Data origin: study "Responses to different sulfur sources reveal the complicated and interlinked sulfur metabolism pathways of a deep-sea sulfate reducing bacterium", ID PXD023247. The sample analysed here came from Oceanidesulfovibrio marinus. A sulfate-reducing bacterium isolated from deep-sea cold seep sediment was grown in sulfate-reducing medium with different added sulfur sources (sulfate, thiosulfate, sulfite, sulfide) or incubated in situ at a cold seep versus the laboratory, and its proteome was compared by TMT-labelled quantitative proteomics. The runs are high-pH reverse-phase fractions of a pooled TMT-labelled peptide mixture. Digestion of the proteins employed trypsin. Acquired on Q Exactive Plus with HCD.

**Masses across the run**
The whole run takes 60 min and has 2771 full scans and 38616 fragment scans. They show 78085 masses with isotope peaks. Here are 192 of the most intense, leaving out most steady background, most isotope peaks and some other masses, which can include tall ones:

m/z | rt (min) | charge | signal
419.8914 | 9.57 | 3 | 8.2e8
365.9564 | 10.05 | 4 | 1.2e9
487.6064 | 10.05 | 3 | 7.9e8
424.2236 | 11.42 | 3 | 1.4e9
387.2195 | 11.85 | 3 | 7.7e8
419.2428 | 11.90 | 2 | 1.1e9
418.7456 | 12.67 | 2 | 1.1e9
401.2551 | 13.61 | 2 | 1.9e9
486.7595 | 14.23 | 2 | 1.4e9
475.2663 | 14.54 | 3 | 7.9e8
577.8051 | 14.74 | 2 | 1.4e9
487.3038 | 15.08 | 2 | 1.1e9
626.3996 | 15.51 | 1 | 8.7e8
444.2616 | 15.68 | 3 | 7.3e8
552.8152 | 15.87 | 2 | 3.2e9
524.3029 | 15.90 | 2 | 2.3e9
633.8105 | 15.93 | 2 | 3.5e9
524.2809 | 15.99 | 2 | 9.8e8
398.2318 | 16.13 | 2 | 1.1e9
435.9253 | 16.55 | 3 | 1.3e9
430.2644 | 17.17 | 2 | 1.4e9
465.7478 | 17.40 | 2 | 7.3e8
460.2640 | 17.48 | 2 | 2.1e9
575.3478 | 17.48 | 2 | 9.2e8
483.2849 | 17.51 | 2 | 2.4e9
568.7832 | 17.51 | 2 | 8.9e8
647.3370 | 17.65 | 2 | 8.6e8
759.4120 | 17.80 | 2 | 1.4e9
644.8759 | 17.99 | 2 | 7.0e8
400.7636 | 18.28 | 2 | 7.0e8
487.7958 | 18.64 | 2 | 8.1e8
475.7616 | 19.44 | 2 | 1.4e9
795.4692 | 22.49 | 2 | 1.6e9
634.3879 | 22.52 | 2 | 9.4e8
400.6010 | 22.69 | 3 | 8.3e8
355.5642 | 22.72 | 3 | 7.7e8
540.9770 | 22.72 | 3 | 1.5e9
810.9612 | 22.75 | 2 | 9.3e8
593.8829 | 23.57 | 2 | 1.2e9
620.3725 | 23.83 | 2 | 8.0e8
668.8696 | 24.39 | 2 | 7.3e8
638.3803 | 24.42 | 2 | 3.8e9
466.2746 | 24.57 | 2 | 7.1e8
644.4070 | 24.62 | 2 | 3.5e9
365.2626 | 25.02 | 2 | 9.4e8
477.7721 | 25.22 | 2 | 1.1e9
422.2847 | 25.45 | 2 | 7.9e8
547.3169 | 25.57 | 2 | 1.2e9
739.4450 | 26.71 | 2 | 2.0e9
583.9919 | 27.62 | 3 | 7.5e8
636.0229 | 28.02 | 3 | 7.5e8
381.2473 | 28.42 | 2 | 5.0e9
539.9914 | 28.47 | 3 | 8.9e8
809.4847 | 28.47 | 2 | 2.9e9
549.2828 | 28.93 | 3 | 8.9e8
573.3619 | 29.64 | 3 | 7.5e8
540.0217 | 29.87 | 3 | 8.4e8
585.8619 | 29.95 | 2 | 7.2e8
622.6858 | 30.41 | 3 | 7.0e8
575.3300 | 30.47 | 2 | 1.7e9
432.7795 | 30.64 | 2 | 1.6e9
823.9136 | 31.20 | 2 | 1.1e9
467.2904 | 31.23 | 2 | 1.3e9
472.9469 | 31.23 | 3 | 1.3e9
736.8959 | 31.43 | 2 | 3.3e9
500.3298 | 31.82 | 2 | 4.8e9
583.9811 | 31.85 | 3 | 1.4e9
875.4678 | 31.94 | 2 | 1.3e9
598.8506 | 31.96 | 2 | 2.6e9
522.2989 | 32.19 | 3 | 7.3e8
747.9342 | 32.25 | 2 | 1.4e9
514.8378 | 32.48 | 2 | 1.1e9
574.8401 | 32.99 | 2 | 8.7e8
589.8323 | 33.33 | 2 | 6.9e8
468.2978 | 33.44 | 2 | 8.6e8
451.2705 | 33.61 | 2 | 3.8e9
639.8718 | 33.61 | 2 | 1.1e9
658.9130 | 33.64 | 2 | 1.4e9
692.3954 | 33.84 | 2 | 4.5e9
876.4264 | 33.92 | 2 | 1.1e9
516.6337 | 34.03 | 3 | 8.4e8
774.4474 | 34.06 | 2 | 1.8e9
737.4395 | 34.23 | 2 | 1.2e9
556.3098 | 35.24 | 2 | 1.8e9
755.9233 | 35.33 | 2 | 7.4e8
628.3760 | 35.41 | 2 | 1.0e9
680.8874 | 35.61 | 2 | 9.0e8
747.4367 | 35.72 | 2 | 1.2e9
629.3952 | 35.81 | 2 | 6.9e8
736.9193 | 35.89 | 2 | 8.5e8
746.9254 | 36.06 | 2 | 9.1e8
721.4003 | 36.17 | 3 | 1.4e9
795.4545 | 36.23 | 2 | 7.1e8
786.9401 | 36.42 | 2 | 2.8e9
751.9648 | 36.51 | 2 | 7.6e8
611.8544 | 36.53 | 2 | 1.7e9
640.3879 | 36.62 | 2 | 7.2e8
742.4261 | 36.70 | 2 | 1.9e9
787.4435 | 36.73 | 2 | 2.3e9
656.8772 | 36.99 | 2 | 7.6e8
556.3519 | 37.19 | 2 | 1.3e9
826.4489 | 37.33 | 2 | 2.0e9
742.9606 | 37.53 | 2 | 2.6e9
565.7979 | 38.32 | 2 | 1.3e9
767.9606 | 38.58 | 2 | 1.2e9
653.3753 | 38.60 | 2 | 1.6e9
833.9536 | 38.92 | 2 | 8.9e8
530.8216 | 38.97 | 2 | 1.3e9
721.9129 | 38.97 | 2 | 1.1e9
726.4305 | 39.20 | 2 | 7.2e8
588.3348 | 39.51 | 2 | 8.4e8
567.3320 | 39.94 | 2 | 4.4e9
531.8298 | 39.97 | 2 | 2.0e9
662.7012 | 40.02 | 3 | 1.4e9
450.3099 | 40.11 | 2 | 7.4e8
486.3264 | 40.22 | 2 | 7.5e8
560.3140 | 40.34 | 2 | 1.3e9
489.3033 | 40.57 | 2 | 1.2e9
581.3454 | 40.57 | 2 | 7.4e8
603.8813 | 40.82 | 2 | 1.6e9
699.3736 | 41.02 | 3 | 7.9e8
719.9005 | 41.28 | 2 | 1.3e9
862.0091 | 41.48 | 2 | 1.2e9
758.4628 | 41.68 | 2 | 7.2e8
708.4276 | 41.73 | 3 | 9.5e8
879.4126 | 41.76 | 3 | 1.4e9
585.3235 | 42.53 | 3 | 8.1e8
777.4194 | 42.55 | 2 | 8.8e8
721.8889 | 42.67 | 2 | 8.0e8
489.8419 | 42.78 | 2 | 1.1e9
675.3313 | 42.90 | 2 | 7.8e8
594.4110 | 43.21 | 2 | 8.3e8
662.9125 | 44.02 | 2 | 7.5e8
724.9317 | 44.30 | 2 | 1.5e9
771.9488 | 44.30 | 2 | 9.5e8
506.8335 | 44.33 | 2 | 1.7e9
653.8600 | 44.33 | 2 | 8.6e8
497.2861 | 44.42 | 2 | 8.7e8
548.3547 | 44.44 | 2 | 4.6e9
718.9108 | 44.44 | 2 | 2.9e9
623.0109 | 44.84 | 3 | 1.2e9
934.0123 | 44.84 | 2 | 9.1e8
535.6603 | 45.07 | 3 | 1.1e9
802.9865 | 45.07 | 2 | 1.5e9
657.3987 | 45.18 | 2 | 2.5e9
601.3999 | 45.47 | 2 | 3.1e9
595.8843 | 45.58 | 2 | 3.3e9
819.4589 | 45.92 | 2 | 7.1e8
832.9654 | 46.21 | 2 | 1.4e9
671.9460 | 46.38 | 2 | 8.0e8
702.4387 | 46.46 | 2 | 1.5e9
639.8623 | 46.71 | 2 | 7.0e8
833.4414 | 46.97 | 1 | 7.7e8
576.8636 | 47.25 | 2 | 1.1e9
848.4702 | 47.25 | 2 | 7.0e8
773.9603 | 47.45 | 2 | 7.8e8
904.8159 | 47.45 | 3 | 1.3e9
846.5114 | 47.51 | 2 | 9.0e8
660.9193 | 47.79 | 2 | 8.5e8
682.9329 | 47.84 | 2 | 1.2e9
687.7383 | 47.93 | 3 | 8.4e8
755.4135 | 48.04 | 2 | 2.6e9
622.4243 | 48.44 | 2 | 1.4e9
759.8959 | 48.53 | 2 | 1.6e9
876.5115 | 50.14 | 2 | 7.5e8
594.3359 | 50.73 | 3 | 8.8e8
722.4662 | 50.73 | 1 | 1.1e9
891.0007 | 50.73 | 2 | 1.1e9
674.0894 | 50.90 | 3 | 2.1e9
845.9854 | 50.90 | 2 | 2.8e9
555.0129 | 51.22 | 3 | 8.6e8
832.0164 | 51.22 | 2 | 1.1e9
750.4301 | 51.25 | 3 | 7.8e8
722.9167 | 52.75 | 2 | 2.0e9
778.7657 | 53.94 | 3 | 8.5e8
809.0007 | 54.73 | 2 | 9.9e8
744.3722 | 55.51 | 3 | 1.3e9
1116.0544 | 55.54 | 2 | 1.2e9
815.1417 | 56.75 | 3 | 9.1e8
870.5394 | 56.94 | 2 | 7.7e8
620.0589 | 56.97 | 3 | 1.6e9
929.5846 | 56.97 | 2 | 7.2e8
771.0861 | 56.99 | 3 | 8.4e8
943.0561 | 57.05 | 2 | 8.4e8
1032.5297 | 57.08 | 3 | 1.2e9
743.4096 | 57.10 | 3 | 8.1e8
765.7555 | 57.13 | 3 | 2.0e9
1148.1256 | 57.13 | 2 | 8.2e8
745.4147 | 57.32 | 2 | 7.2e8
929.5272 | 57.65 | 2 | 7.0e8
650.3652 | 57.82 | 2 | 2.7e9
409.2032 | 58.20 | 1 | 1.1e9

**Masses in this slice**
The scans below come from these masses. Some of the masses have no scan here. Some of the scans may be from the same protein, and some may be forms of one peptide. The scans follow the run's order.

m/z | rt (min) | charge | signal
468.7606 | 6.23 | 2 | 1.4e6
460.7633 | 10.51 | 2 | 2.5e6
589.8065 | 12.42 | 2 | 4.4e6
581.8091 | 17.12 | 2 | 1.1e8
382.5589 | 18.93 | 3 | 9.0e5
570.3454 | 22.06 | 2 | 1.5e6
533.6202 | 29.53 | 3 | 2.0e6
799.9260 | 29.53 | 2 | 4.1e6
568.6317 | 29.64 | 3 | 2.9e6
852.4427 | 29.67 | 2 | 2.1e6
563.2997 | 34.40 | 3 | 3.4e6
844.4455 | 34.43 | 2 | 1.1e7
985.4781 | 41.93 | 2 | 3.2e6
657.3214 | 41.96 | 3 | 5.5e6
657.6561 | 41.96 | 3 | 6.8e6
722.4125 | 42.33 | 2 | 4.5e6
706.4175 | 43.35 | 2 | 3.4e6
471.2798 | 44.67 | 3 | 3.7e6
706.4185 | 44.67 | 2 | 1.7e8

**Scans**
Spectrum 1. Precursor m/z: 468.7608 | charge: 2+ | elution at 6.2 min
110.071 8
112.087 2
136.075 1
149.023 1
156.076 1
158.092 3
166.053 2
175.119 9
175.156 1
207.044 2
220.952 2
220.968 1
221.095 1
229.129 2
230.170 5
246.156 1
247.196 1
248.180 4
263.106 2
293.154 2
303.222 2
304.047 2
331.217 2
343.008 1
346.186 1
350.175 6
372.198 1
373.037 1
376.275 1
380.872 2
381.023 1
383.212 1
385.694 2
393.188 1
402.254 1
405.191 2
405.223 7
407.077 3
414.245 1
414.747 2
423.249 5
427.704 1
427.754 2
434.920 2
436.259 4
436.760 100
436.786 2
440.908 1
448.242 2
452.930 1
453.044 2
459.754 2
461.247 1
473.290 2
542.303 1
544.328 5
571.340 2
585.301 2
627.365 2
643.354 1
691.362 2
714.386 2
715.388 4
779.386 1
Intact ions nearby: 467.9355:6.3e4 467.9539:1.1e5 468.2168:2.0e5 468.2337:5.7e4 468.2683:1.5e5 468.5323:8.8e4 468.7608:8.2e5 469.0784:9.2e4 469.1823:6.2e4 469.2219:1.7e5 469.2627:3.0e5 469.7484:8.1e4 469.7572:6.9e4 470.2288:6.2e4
Matched peaks: 112.087: immonium R-NH3, 158.092: y1-NH3, 175.119: y1, 229.129: y2-NH3, 230.170: cleaved tag, 246.156: y2, 303.222: a1, 331.217: b1, 393.188: y3, 402.254: b2, 436.760: p-CH4SO(2+), 459.754: p-H2O(2+), 473.290: b3, 542.303: y6-CH4SO, 544.328: b4, 627.365: b5-CH4SO, 691.362: b5
ID: (+229.16)-TAAAM(+15.99)AR, 0.90

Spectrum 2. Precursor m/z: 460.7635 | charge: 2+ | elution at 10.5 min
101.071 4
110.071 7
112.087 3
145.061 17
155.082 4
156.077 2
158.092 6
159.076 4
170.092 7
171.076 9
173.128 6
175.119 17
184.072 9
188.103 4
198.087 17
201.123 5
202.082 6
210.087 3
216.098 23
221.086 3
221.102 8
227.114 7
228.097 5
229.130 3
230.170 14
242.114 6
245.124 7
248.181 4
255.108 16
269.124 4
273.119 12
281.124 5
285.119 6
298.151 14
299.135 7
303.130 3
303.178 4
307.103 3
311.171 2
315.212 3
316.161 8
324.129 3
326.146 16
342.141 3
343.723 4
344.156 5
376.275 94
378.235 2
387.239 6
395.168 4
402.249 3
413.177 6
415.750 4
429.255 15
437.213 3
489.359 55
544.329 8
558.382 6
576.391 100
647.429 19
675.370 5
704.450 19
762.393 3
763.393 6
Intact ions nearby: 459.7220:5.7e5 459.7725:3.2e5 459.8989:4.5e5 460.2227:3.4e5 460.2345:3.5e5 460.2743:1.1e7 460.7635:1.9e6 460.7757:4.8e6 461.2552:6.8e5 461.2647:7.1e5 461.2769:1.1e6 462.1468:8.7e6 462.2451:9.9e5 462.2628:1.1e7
Against scan 1, the neutral mass is about 15.99 Da lighter. Shared peaks include scan 1's b2, b4 and y1. Shifted by that mass: scan 1's b5 to 675.370.
Matched peaks: 112.087: immonium R-NH3, 158.092: y1-NH3, 175.119: y1, 229.130: y2-NH3, 230.170: cleaved tag, 402.249: b2, 544.329: b4, 675.370: b5
ID: (+229.16)-TAAAMAR, 0.90

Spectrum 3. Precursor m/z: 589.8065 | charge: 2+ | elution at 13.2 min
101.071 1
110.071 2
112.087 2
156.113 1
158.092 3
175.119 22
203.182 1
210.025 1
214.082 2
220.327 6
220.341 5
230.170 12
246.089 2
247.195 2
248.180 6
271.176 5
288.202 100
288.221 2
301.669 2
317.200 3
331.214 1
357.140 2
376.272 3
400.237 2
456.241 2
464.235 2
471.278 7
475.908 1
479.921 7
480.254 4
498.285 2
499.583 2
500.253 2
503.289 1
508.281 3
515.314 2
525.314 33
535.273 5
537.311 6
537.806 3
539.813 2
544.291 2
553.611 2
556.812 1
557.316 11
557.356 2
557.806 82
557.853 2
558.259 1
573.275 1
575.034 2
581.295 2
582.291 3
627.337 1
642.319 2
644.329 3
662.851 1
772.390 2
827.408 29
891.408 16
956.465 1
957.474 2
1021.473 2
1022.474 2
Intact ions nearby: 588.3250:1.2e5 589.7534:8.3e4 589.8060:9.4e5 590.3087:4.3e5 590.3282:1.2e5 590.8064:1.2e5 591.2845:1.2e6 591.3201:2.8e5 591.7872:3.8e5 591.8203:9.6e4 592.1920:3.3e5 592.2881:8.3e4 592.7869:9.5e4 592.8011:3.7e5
Matched peaks: 112.087: immonium R-NH3, 158.092: y1-NH3, 175.119: y1, 230.170: cleaved tag, 271.176: y2-NH3, 288.202: y2, 317.200: b1, 357.140: internal PGSD, 400.237: b2-CH4SO, 464.235: b2, 471.278: b3-CH4SO, 535.273: b3, 557.806: p-CH4SO(2+), 581.295: p-NH3(2+), 644.329: y6, 827.408: b7-CH4SO, 891.408: b7
ID: (+229.16)-SM(+15.99)APGSDIR, 0.98

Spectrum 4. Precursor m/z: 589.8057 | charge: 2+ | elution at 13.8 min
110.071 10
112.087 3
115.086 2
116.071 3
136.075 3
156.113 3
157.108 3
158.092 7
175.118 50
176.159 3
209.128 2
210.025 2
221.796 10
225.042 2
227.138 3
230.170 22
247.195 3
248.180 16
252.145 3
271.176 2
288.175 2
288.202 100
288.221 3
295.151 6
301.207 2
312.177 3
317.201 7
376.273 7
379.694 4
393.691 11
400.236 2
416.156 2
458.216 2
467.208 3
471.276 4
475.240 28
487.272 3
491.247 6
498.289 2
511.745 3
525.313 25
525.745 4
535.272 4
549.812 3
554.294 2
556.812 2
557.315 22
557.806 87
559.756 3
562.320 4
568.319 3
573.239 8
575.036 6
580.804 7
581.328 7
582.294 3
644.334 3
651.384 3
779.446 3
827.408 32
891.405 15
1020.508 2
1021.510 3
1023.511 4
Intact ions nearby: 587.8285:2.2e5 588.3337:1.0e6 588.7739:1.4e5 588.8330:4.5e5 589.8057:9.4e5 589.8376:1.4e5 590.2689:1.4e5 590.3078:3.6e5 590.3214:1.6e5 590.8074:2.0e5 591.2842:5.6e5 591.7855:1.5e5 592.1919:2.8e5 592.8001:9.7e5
The same precursor as scan 3. Recurring here: scan 3's b1, b3, b7, y1, y2 and y6.
Matched peaks: 112.087: immonium R-NH3, 157.108: y1-H2O, 158.092: y1-NH3, 175.118: y1, 230.170: cleaved tag, 271.176: y2-NH3, 288.202: y2, 317.201: b1, 400.236: b2-CH4SO, 471.276: b3-CH4SO, 535.272: b3, 557.806: p-CH4SO(2+), 580.804: p-H2O(2+), 644.334: y6, 827.408: b7-CH4SO, 891.405: b7
ID: (+229.16)-SM(+15.99)APGSDIR, 0.95

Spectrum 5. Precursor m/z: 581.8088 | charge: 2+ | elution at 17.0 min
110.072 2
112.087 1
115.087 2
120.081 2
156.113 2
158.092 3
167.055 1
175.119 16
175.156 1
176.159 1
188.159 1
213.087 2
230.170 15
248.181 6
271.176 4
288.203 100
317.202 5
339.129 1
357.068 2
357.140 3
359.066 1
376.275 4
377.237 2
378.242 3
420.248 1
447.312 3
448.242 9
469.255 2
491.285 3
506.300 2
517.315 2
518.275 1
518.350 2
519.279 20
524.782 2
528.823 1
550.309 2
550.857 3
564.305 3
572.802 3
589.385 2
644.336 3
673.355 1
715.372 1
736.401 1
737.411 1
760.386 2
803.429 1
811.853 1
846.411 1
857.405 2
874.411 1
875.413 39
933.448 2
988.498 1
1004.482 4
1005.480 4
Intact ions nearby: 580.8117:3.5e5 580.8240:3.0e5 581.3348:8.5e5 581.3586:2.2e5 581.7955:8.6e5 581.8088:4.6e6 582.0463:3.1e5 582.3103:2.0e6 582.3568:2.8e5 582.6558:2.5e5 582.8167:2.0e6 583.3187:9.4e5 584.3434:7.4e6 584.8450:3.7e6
Against scan 4, this peptide measures about 15.99 Da lighter. Recurring here: scan 4's b1, y1, y2 and y6. Moved by the same mass: scan 4's b3 to 519.279, b7 to 875.413.
Matched peaks: 112.087: immonium R-NH3, 158.092: y1-NH3, 175.119: y1, 230.170: cleaved tag, 271.176: y2-NH3, 288.203: y2, 317.202: b1, 357.140: internal PGSD, 420.248: a2, 448.242: b2, 491.285: a3, 519.279: b3, 572.802: p-H2O(2+), 644.336: y6, 673.355: b5, 715.372: y7, 760.386: b6, 846.411: y8, 857.405: b7-H2O, 875.413: b7, 988.498: b8
ID: (+229.16)-SMAPGSDIR, 0.99

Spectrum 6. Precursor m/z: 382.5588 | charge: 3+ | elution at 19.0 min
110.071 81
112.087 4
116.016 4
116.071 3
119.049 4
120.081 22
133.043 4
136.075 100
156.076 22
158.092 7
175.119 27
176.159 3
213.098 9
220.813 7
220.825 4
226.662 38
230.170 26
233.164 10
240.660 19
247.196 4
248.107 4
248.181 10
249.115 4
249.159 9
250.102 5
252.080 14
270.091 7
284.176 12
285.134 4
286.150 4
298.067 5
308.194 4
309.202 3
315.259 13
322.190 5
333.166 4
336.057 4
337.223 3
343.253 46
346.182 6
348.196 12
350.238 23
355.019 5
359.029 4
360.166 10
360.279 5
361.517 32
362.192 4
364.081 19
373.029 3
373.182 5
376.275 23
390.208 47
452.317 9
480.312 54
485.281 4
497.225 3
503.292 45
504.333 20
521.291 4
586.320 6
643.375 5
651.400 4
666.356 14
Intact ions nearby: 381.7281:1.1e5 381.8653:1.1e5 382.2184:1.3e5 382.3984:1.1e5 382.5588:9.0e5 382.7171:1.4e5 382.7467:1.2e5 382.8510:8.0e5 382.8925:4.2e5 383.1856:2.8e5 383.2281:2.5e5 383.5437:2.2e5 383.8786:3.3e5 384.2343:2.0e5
Matched peaks: 110.071: immonium H, 112.087: immonium R-NH3, 136.075: immonium Y, 158.092: y1-NH3, 175.119: y1, 230.170: cleaved tag, 240.660: b2(2+), 286.150: y2-NH3, 315.259: a1, 322.190: b3(2+), 343.253: b1, 373.182: y3-NH3, 390.208: y3, 452.317: a2, 480.312: b2, 485.281: y4-H2O, 503.292: y4, 643.375: b3, 666.356: y5
ID: (+229.16)-LHYLSQR, 0.95

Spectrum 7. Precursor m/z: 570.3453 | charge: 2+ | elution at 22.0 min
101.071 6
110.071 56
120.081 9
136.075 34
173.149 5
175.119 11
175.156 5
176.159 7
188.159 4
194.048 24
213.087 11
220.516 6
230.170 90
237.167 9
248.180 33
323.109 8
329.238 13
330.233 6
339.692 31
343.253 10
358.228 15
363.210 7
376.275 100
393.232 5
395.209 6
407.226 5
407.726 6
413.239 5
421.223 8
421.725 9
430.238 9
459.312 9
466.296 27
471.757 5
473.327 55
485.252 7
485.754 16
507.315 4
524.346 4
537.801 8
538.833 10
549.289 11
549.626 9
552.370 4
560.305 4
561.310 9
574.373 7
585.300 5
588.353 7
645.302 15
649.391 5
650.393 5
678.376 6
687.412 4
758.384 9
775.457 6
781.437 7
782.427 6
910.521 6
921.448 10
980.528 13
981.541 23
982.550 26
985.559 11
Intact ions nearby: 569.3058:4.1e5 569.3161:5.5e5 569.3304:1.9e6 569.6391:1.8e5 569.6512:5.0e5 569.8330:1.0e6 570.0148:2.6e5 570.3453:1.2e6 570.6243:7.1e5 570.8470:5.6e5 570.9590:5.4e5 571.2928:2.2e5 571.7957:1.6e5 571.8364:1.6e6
Matched peaks: 120.081: immonium F, 230.170: cleaved tag, 330.233: a2, 358.228: b2, 376.275: y1, 459.312: y2-H2O
ID: (+229.16)-AGFSATK(+229.16), 0.80

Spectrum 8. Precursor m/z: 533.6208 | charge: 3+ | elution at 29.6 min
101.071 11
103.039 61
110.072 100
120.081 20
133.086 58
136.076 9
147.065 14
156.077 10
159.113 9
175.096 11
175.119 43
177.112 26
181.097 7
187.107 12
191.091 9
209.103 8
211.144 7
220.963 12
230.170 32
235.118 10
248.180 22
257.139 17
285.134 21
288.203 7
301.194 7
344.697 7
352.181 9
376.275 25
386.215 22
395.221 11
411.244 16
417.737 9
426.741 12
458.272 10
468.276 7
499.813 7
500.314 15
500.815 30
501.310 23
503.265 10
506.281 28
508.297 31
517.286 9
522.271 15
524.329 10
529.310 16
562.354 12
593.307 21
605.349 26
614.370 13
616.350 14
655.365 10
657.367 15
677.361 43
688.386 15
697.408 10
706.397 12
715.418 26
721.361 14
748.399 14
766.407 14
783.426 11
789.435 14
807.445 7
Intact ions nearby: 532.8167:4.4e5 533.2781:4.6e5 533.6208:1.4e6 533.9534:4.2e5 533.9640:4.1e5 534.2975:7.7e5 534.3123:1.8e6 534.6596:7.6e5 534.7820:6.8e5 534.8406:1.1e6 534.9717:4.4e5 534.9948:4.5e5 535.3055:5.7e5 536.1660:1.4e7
Matched peaks: 101.071: immonium Q, 120.081: immonium F, 175.119: y1, 230.170: cleaved tag, 288.203: y2, 352.181: y6-H2O(2+), 458.272: y4-CH4SO, 506.281: b2, 522.271: y4, 529.310: y5-CH4SO, 593.307: y5, 605.349: b3, 657.367: y6-CH4SO, 688.386: b4-H2O, 706.397: b4, 721.361: y6, 789.435: b5-H2O, 807.445: b5
ID: (+229.16)-EFVTTAQASM(+15.99)LR, 0.99

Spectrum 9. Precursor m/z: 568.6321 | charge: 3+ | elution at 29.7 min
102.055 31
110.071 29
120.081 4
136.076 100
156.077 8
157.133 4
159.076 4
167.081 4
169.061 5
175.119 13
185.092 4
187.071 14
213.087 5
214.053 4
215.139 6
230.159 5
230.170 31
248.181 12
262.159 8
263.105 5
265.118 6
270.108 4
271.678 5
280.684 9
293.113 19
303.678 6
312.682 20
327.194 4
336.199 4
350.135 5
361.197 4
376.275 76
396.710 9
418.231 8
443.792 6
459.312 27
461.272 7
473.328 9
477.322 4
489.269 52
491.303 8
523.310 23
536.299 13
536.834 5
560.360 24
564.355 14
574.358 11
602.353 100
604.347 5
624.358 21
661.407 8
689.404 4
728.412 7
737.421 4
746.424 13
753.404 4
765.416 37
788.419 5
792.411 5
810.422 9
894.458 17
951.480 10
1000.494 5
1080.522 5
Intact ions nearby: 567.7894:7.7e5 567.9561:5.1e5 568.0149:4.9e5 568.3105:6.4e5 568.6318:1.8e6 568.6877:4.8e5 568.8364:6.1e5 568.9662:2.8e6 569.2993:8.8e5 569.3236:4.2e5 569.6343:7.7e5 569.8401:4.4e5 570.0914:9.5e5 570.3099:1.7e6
Matched peaks: 102.055: immonium E, 136.076: immonium Y, 159.076: internal EG-CO, 169.061: internal EG-H2O, 187.071: internal EG, 230.159: y2-CH4SO(2+), 230.170: cleaved tag, 262.159: y2(2+), 265.118: internal YE-CO, 280.684: y3-CH4SO(2+), 293.113: internal YE, 303.678: y3-H2O(2+), 312.682: y3(2+), 350.135: internal YEG, 376.275: y1, 396.710: y5-H2O(2+), 418.231: b2, 459.312: y2-CH4SO, 461.272: a3, 489.269: b3, 523.310: y2, 560.360: y3-CH4SO, 574.358: a4, 602.353: b4, 624.358: y3, 689.404: y4-CH4SO, 737.421: a5, 746.424: y5-CH4SO, 753.404: y4, 765.416: b5, 792.411: y5-H2O, 810.422: y5, 894.458: b6, 951.480: b7, 1080.522: b8
ID: (+229.16)-GMAIYEGETM(+15.99)K(+229.16), 0.99

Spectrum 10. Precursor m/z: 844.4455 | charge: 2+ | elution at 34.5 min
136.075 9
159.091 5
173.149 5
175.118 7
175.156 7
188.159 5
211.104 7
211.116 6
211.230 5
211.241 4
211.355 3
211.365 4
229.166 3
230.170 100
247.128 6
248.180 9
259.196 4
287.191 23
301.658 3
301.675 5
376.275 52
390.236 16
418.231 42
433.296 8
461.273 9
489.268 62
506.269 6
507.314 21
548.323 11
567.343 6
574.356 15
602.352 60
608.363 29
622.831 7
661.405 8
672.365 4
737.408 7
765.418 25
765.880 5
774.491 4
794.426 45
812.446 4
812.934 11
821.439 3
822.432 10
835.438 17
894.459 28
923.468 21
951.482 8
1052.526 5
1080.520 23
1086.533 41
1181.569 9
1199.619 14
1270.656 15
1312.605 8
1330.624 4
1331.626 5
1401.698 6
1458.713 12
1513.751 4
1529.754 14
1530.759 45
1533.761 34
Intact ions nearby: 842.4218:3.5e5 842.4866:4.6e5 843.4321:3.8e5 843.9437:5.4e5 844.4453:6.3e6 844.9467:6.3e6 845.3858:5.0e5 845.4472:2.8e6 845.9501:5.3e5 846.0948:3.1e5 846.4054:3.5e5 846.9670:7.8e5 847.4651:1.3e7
Relative to scan 9, the neutral mass is about 16.00 Da lighter. Recurring here: that scan's b2, b3, b4, b5, b6, b7, b8 and y1. Shifted by that mass: that scan's y2 to 507.314, y3 to 608.363, y4 to 737.408, y5 to 794.426.
Matched peaks: 136.075: immonium Y, 230.170: cleaved tag, 259.196: a1, 287.191: b1, 376.275: y1, 390.236: a2, 418.231: b2, 461.273: a3, 489.268: b3, 507.314: y2, 574.356: a4, 602.352: b4, 608.363: y3, 737.408: y4, 765.418: b5, 794.426: y5, 835.438: p-H2O(2+), 894.459: b6, 923.468: y6, 951.482: b7, 1052.526: a8, 1080.520: b8, 1086.533: y7, 1181.569: b9, 1199.619: y8, 1270.656: y9, 1312.605: b10, 1401.698: y10
ID: (+229.16)-GMAIYEGETMK(+229.16), 0.99

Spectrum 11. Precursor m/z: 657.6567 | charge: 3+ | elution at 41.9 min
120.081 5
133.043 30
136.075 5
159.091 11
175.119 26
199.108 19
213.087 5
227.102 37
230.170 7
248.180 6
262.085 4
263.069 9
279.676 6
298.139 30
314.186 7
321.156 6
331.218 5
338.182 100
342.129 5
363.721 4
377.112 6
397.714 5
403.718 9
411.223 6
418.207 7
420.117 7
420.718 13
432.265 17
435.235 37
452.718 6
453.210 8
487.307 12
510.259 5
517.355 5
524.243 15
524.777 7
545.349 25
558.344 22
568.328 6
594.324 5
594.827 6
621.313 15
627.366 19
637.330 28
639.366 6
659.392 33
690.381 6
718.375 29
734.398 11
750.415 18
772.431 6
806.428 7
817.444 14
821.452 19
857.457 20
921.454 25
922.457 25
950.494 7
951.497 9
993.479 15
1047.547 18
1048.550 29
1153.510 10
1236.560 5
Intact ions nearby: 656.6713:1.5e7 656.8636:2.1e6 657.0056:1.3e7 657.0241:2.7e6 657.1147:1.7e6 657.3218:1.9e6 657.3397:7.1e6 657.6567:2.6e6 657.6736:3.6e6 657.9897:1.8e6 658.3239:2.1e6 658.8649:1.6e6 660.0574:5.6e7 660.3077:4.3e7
Matched peaks: 133.043: immonium C(cam), 136.075: immonium Y, 159.091: immonium W, 175.119: y1, 230.170: cleaved tag, 321.156: y2-NH3, 338.182: y2, 418.207: y3-NH3, 420.117: internal C(+57.02)GSD, 435.235: y3, 487.307: b3, 558.344: b4, 621.313: y4, 690.381: a5, 718.375: b5, 734.398: y5, 817.444: b6, 993.479: y8, 1153.510: y9, 1236.560: b10
ID: (+229.16)-VSAAC(+57.02)VC(+57.02)GSDLWPYR isolated at M+1, 0.99

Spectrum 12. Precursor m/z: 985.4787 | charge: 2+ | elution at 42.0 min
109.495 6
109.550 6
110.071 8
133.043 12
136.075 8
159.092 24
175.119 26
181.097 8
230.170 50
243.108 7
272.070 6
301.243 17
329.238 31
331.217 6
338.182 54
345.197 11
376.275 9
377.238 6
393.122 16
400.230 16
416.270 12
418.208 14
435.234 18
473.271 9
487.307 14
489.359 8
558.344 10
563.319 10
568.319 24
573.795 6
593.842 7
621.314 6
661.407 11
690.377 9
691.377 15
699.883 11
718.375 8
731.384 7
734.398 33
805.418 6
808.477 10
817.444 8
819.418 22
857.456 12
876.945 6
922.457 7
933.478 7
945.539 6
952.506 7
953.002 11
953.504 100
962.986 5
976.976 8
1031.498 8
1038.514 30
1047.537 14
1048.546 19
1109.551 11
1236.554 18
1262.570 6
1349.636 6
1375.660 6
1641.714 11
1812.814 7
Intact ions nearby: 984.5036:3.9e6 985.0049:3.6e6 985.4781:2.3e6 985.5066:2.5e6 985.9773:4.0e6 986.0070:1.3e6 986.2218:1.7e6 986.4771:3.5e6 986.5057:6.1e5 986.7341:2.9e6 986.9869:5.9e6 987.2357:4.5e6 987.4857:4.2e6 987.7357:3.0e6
Matched peaks: 133.043: immonium C(cam), 136.075: immonium Y, 159.092: immonium W, 175.119: y1, 230.170: cleaved tag, 301.243: a1, 329.238: b1, 338.182: y2, 416.270: b2, 418.208: y3-NH3, 435.234: y3, 487.307: b3, 558.344: b4, 621.314: y4, 690.377: a5, 718.375: b5, 734.398: y5, 817.444: b6, 1236.554: b10, 1349.636: b11, 1641.714: y14
ID: (+229.16)-VSAAC(+57.02)VC(+57.02)GSDLWPYR, 0.99

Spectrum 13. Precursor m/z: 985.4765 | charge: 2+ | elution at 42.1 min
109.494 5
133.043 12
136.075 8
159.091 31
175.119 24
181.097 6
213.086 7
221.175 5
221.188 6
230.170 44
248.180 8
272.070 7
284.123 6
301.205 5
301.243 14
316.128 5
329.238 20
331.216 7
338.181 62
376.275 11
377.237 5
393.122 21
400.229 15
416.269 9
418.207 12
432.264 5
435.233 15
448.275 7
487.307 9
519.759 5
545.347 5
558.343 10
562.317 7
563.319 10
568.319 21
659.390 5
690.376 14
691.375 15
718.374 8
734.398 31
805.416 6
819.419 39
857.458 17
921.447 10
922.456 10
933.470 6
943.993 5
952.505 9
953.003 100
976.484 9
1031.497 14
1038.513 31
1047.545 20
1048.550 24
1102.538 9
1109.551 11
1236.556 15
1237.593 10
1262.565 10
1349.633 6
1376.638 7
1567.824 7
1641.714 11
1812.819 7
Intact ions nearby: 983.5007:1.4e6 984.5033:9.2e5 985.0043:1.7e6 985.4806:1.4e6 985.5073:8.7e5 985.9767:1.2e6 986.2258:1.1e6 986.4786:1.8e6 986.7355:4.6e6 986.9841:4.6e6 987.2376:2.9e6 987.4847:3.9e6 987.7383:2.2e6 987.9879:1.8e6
The same precursor as scan 12 and at about the same time. Recurring here: scan 12's b5, b10, b11, y1, y2, y3, y5 and y14.
Matched peaks: 133.043: immonium C(cam), 136.075: immonium Y, 159.091: immonium W, 175.119: y1, 230.170: cleaved tag, 301.243: a1, 329.238: b1, 338.181: y2, 416.269: b2, 418.207: y3-NH3, 435.233: y3, 487.307: b3, 558.343: b4, 690.376: a5, 718.374: b5, 734.398: y5, 1236.556: b10, 1349.633: b11, 1641.714: y14
ID: (+229.16)-VSAAC(+57.02)VC(+57.02)GSDLWPYR, 0.99
Likely also present: (+229.16)-TTLNM(+15.99)DPEAIIADYR, 2+, precursor 984.50. Ions: 432.264: b2, 545.347: b3, 659.390: b4, 921.447: b6, 1047.545: y9

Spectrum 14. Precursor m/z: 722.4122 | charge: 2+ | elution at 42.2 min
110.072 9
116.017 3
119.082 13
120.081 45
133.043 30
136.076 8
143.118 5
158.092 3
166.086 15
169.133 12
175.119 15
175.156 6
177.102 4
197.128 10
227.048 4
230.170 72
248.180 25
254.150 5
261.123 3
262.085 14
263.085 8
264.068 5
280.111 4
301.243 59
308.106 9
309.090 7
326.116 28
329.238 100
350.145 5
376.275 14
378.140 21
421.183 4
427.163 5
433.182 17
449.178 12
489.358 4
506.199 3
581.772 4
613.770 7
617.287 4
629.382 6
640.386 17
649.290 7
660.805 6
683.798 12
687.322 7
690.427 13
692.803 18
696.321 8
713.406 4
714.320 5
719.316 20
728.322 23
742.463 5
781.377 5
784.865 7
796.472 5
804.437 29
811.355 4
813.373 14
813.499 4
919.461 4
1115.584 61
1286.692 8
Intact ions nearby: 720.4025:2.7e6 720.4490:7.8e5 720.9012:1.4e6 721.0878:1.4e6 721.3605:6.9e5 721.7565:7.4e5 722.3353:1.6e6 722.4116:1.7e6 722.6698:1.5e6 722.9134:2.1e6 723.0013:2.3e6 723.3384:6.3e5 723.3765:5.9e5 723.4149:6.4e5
Matched peaks: 158.092: y1-NH3, 175.119: y1, 230.170: cleaved tag, 301.243: a1, 329.238: b1, 433.182: y3-NH3, 640.386: b4, 713.406: p-H2O(2+), 796.472: b6, 804.437: y7, 919.461: y8, 1115.584: y10
ID: (+229.16)-VPVDGVVVW(+31.99)GR, 0.85

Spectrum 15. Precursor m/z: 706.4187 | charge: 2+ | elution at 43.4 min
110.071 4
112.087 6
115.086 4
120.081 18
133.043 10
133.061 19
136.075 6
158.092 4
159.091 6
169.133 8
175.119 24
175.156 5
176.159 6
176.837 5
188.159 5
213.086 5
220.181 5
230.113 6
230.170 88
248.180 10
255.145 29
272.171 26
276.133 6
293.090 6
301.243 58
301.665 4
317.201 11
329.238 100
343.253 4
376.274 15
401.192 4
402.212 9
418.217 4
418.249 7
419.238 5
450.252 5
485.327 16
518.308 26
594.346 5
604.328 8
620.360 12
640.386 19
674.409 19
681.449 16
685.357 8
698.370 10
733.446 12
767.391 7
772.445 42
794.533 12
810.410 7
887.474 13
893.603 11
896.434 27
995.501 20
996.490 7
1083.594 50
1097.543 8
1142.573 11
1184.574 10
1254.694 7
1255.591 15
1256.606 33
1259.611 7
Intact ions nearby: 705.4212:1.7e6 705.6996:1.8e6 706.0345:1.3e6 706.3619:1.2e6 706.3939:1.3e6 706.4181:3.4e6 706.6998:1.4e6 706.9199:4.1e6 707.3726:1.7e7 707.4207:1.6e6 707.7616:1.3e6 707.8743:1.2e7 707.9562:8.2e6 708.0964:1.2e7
Relative to scan 14, this peptide measures about 31.99 Da lighter. Shared peaks include scan 14's b1, b4 and y1. Shifted by that mass: that scan's y7 to 772.445, y8 to 887.474, y10 to 1083.594.
Matched peaks: 112.087: immonium R-NH3, 158.092: y1-NH3, 159.091: immonium W, 175.119: y1, 230.170: cleaved tag, 301.243: a1, 329.238: b1, 401.192: y3-NH3, 418.217: y3, 640.386: b4, 772.445: y7, 887.474: y8, 1083.594: y10
ID: (+229.16)-VPVDGVVVWGR, 0.99

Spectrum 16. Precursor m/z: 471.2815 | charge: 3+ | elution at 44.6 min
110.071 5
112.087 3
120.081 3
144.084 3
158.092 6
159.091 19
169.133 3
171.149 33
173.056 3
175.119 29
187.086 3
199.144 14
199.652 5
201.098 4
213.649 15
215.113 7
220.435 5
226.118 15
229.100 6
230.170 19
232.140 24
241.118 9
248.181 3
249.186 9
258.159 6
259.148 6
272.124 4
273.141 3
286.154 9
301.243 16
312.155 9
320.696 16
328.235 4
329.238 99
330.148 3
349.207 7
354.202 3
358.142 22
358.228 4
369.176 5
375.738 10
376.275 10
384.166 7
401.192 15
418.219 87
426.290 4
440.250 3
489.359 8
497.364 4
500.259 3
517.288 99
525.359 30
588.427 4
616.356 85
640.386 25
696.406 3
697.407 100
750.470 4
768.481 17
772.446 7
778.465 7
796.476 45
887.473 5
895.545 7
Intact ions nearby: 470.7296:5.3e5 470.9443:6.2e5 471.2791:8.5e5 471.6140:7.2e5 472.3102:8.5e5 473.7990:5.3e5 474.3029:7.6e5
Same neutral mass as scan 15, in a different charge state. Shared peaks include that scan's b1, b4, y1, y3, y7 and y8.
Matched peaks: 112.087: immonium R-NH3, 158.092: y1-NH3, 159.091: immonium W, 171.149: internal VV-CO, 173.056: internal DG, 175.119: y1, 199.144: internal VV, 201.098: y3-NH3(2+), 215.113: y2-NH3, 230.170: cleaved tag, 232.140: y2, 258.159: internal VW-CO, 259.148: y4(2+), 272.124: internal VDG, 286.154: internal VW, 301.243: a1, 312.155: internal PVD, 329.238: b1, 369.176: internal PVDG, 401.192: y3-NH3, 418.219: y3, 426.290: b2, 497.364: a3, 500.259: y4-NH3, 517.288: y4, 525.359: b3, 616.356: y5, 640.386: b4, 697.407: b5, 768.481: a6, 772.446: y7, 778.465: b6-H2O, 796.476: b6, 887.473: y8, 895.545: b7
ID: (+229.16)-VPVDGVVVWGR, 0.99

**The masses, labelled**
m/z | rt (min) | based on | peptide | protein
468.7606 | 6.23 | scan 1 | (+229.16)-TAAAM(+15.99)AR | P-type Cu(2+) transporter (A0A6P1ZLV6)
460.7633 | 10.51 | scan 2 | (+229.16)-TAAAMAR | P-type Cu(2+) transporter (A0A6P1ZLV6)
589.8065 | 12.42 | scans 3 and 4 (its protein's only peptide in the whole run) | (+229.16)-SM(+15.99)APGSDIR | Hydro-lyase (A0ABX6NFU8) (rests on one peptide)
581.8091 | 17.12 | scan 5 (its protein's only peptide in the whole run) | (+229.16)-SMAPGSDIR | Hydro-lyase (A0ABX6NFU8) (rests on one peptide)
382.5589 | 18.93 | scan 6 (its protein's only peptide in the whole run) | (+229.16)-LHYLSQR | pspF (rests on one peptide)
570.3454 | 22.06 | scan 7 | (+229.16)-AGFSATK(+229.16) (uncertain) | P-type Cu(2+) transporter (A0A6P1ZLV6), if the peptide is right
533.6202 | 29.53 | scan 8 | (+229.16)-EFVTTAQASM(+15.99)LR | IMP dehydrogenase (A0ABX6NCF9)
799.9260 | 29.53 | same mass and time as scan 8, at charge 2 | (+229.16)-EFVTTAQASM(+15.99)LR | IMP dehydrogenase (A0ABX6NCF9)
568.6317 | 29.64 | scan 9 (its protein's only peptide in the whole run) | (+229.16)-GMAIYEGETM(+15.99)K(+229.16) | DUF3617 family protein (A0A6P1ZIF0) (rests on one peptide)
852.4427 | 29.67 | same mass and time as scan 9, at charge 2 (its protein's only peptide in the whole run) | (+229.16)-GMAIYEGETM(+15.99)K(+229.16) | DUF3617 family protein (A0A6P1ZIF0) (rests on one peptide)
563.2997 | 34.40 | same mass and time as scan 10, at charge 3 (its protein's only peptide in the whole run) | (+229.16)-GMAIYEGETMK(+229.16) | DUF3617 family protein (A0A6P1ZIF0) (rests on one peptide)
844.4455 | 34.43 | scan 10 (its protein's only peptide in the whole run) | (+229.16)-GMAIYEGETMK(+229.16) | DUF3617 family protein (A0A6P1ZIF0) (rests on one peptide)
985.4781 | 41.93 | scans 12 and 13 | (+229.16)-VSAAC(+57.02)VC(+57.02)GSDLWPYR | IMP dehydrogenase (A0ABX6NCF9)
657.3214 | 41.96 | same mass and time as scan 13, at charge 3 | (+229.16)-VSAAC(+57.02)VC(+57.02)GSDLWPYR | IMP dehydrogenase (A0ABX6NCF9)
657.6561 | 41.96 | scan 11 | (+229.16)-VSAAC(+57.02)VC(+57.02)GSDLWPYR isolated at M+1 | IMP dehydrogenase (A0ABX6NCF9)
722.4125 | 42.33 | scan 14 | (+229.16)-VPVDGVVVW(+31.99)GR | P-type Cu(2+) transporter (A0A6P1ZLV6)
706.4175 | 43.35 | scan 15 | (+229.16)-VPVDGVVVWGR | P-type Cu(2+) transporter (A0A6P1ZLV6)
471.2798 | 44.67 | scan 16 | (+229.16)-VPVDGVVVWGR | P-type Cu(2+) transporter (A0A6P1ZLV6)
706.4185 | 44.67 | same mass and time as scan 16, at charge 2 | (+229.16)-VPVDGVVVWGR | P-type Cu(2+) transporter (A0A6P1ZLV6)

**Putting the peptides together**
- Scans 1, 2, 14, 15 and 16: 2 peptides of P-type Cu(2+) transporter (DQK91_02300, A0A6P1ZLV6). These scans cover residues 368-378 and 705-711 of its 877 residues. Scan 7 may belong here too.
- Scans 8, 11, 12 and 13: 2 peptides of IMP dehydrogenase (E8L03_01940, A0ABX6NCF9). These scans cover residues 32-46 and 107-118 of its 338 residues.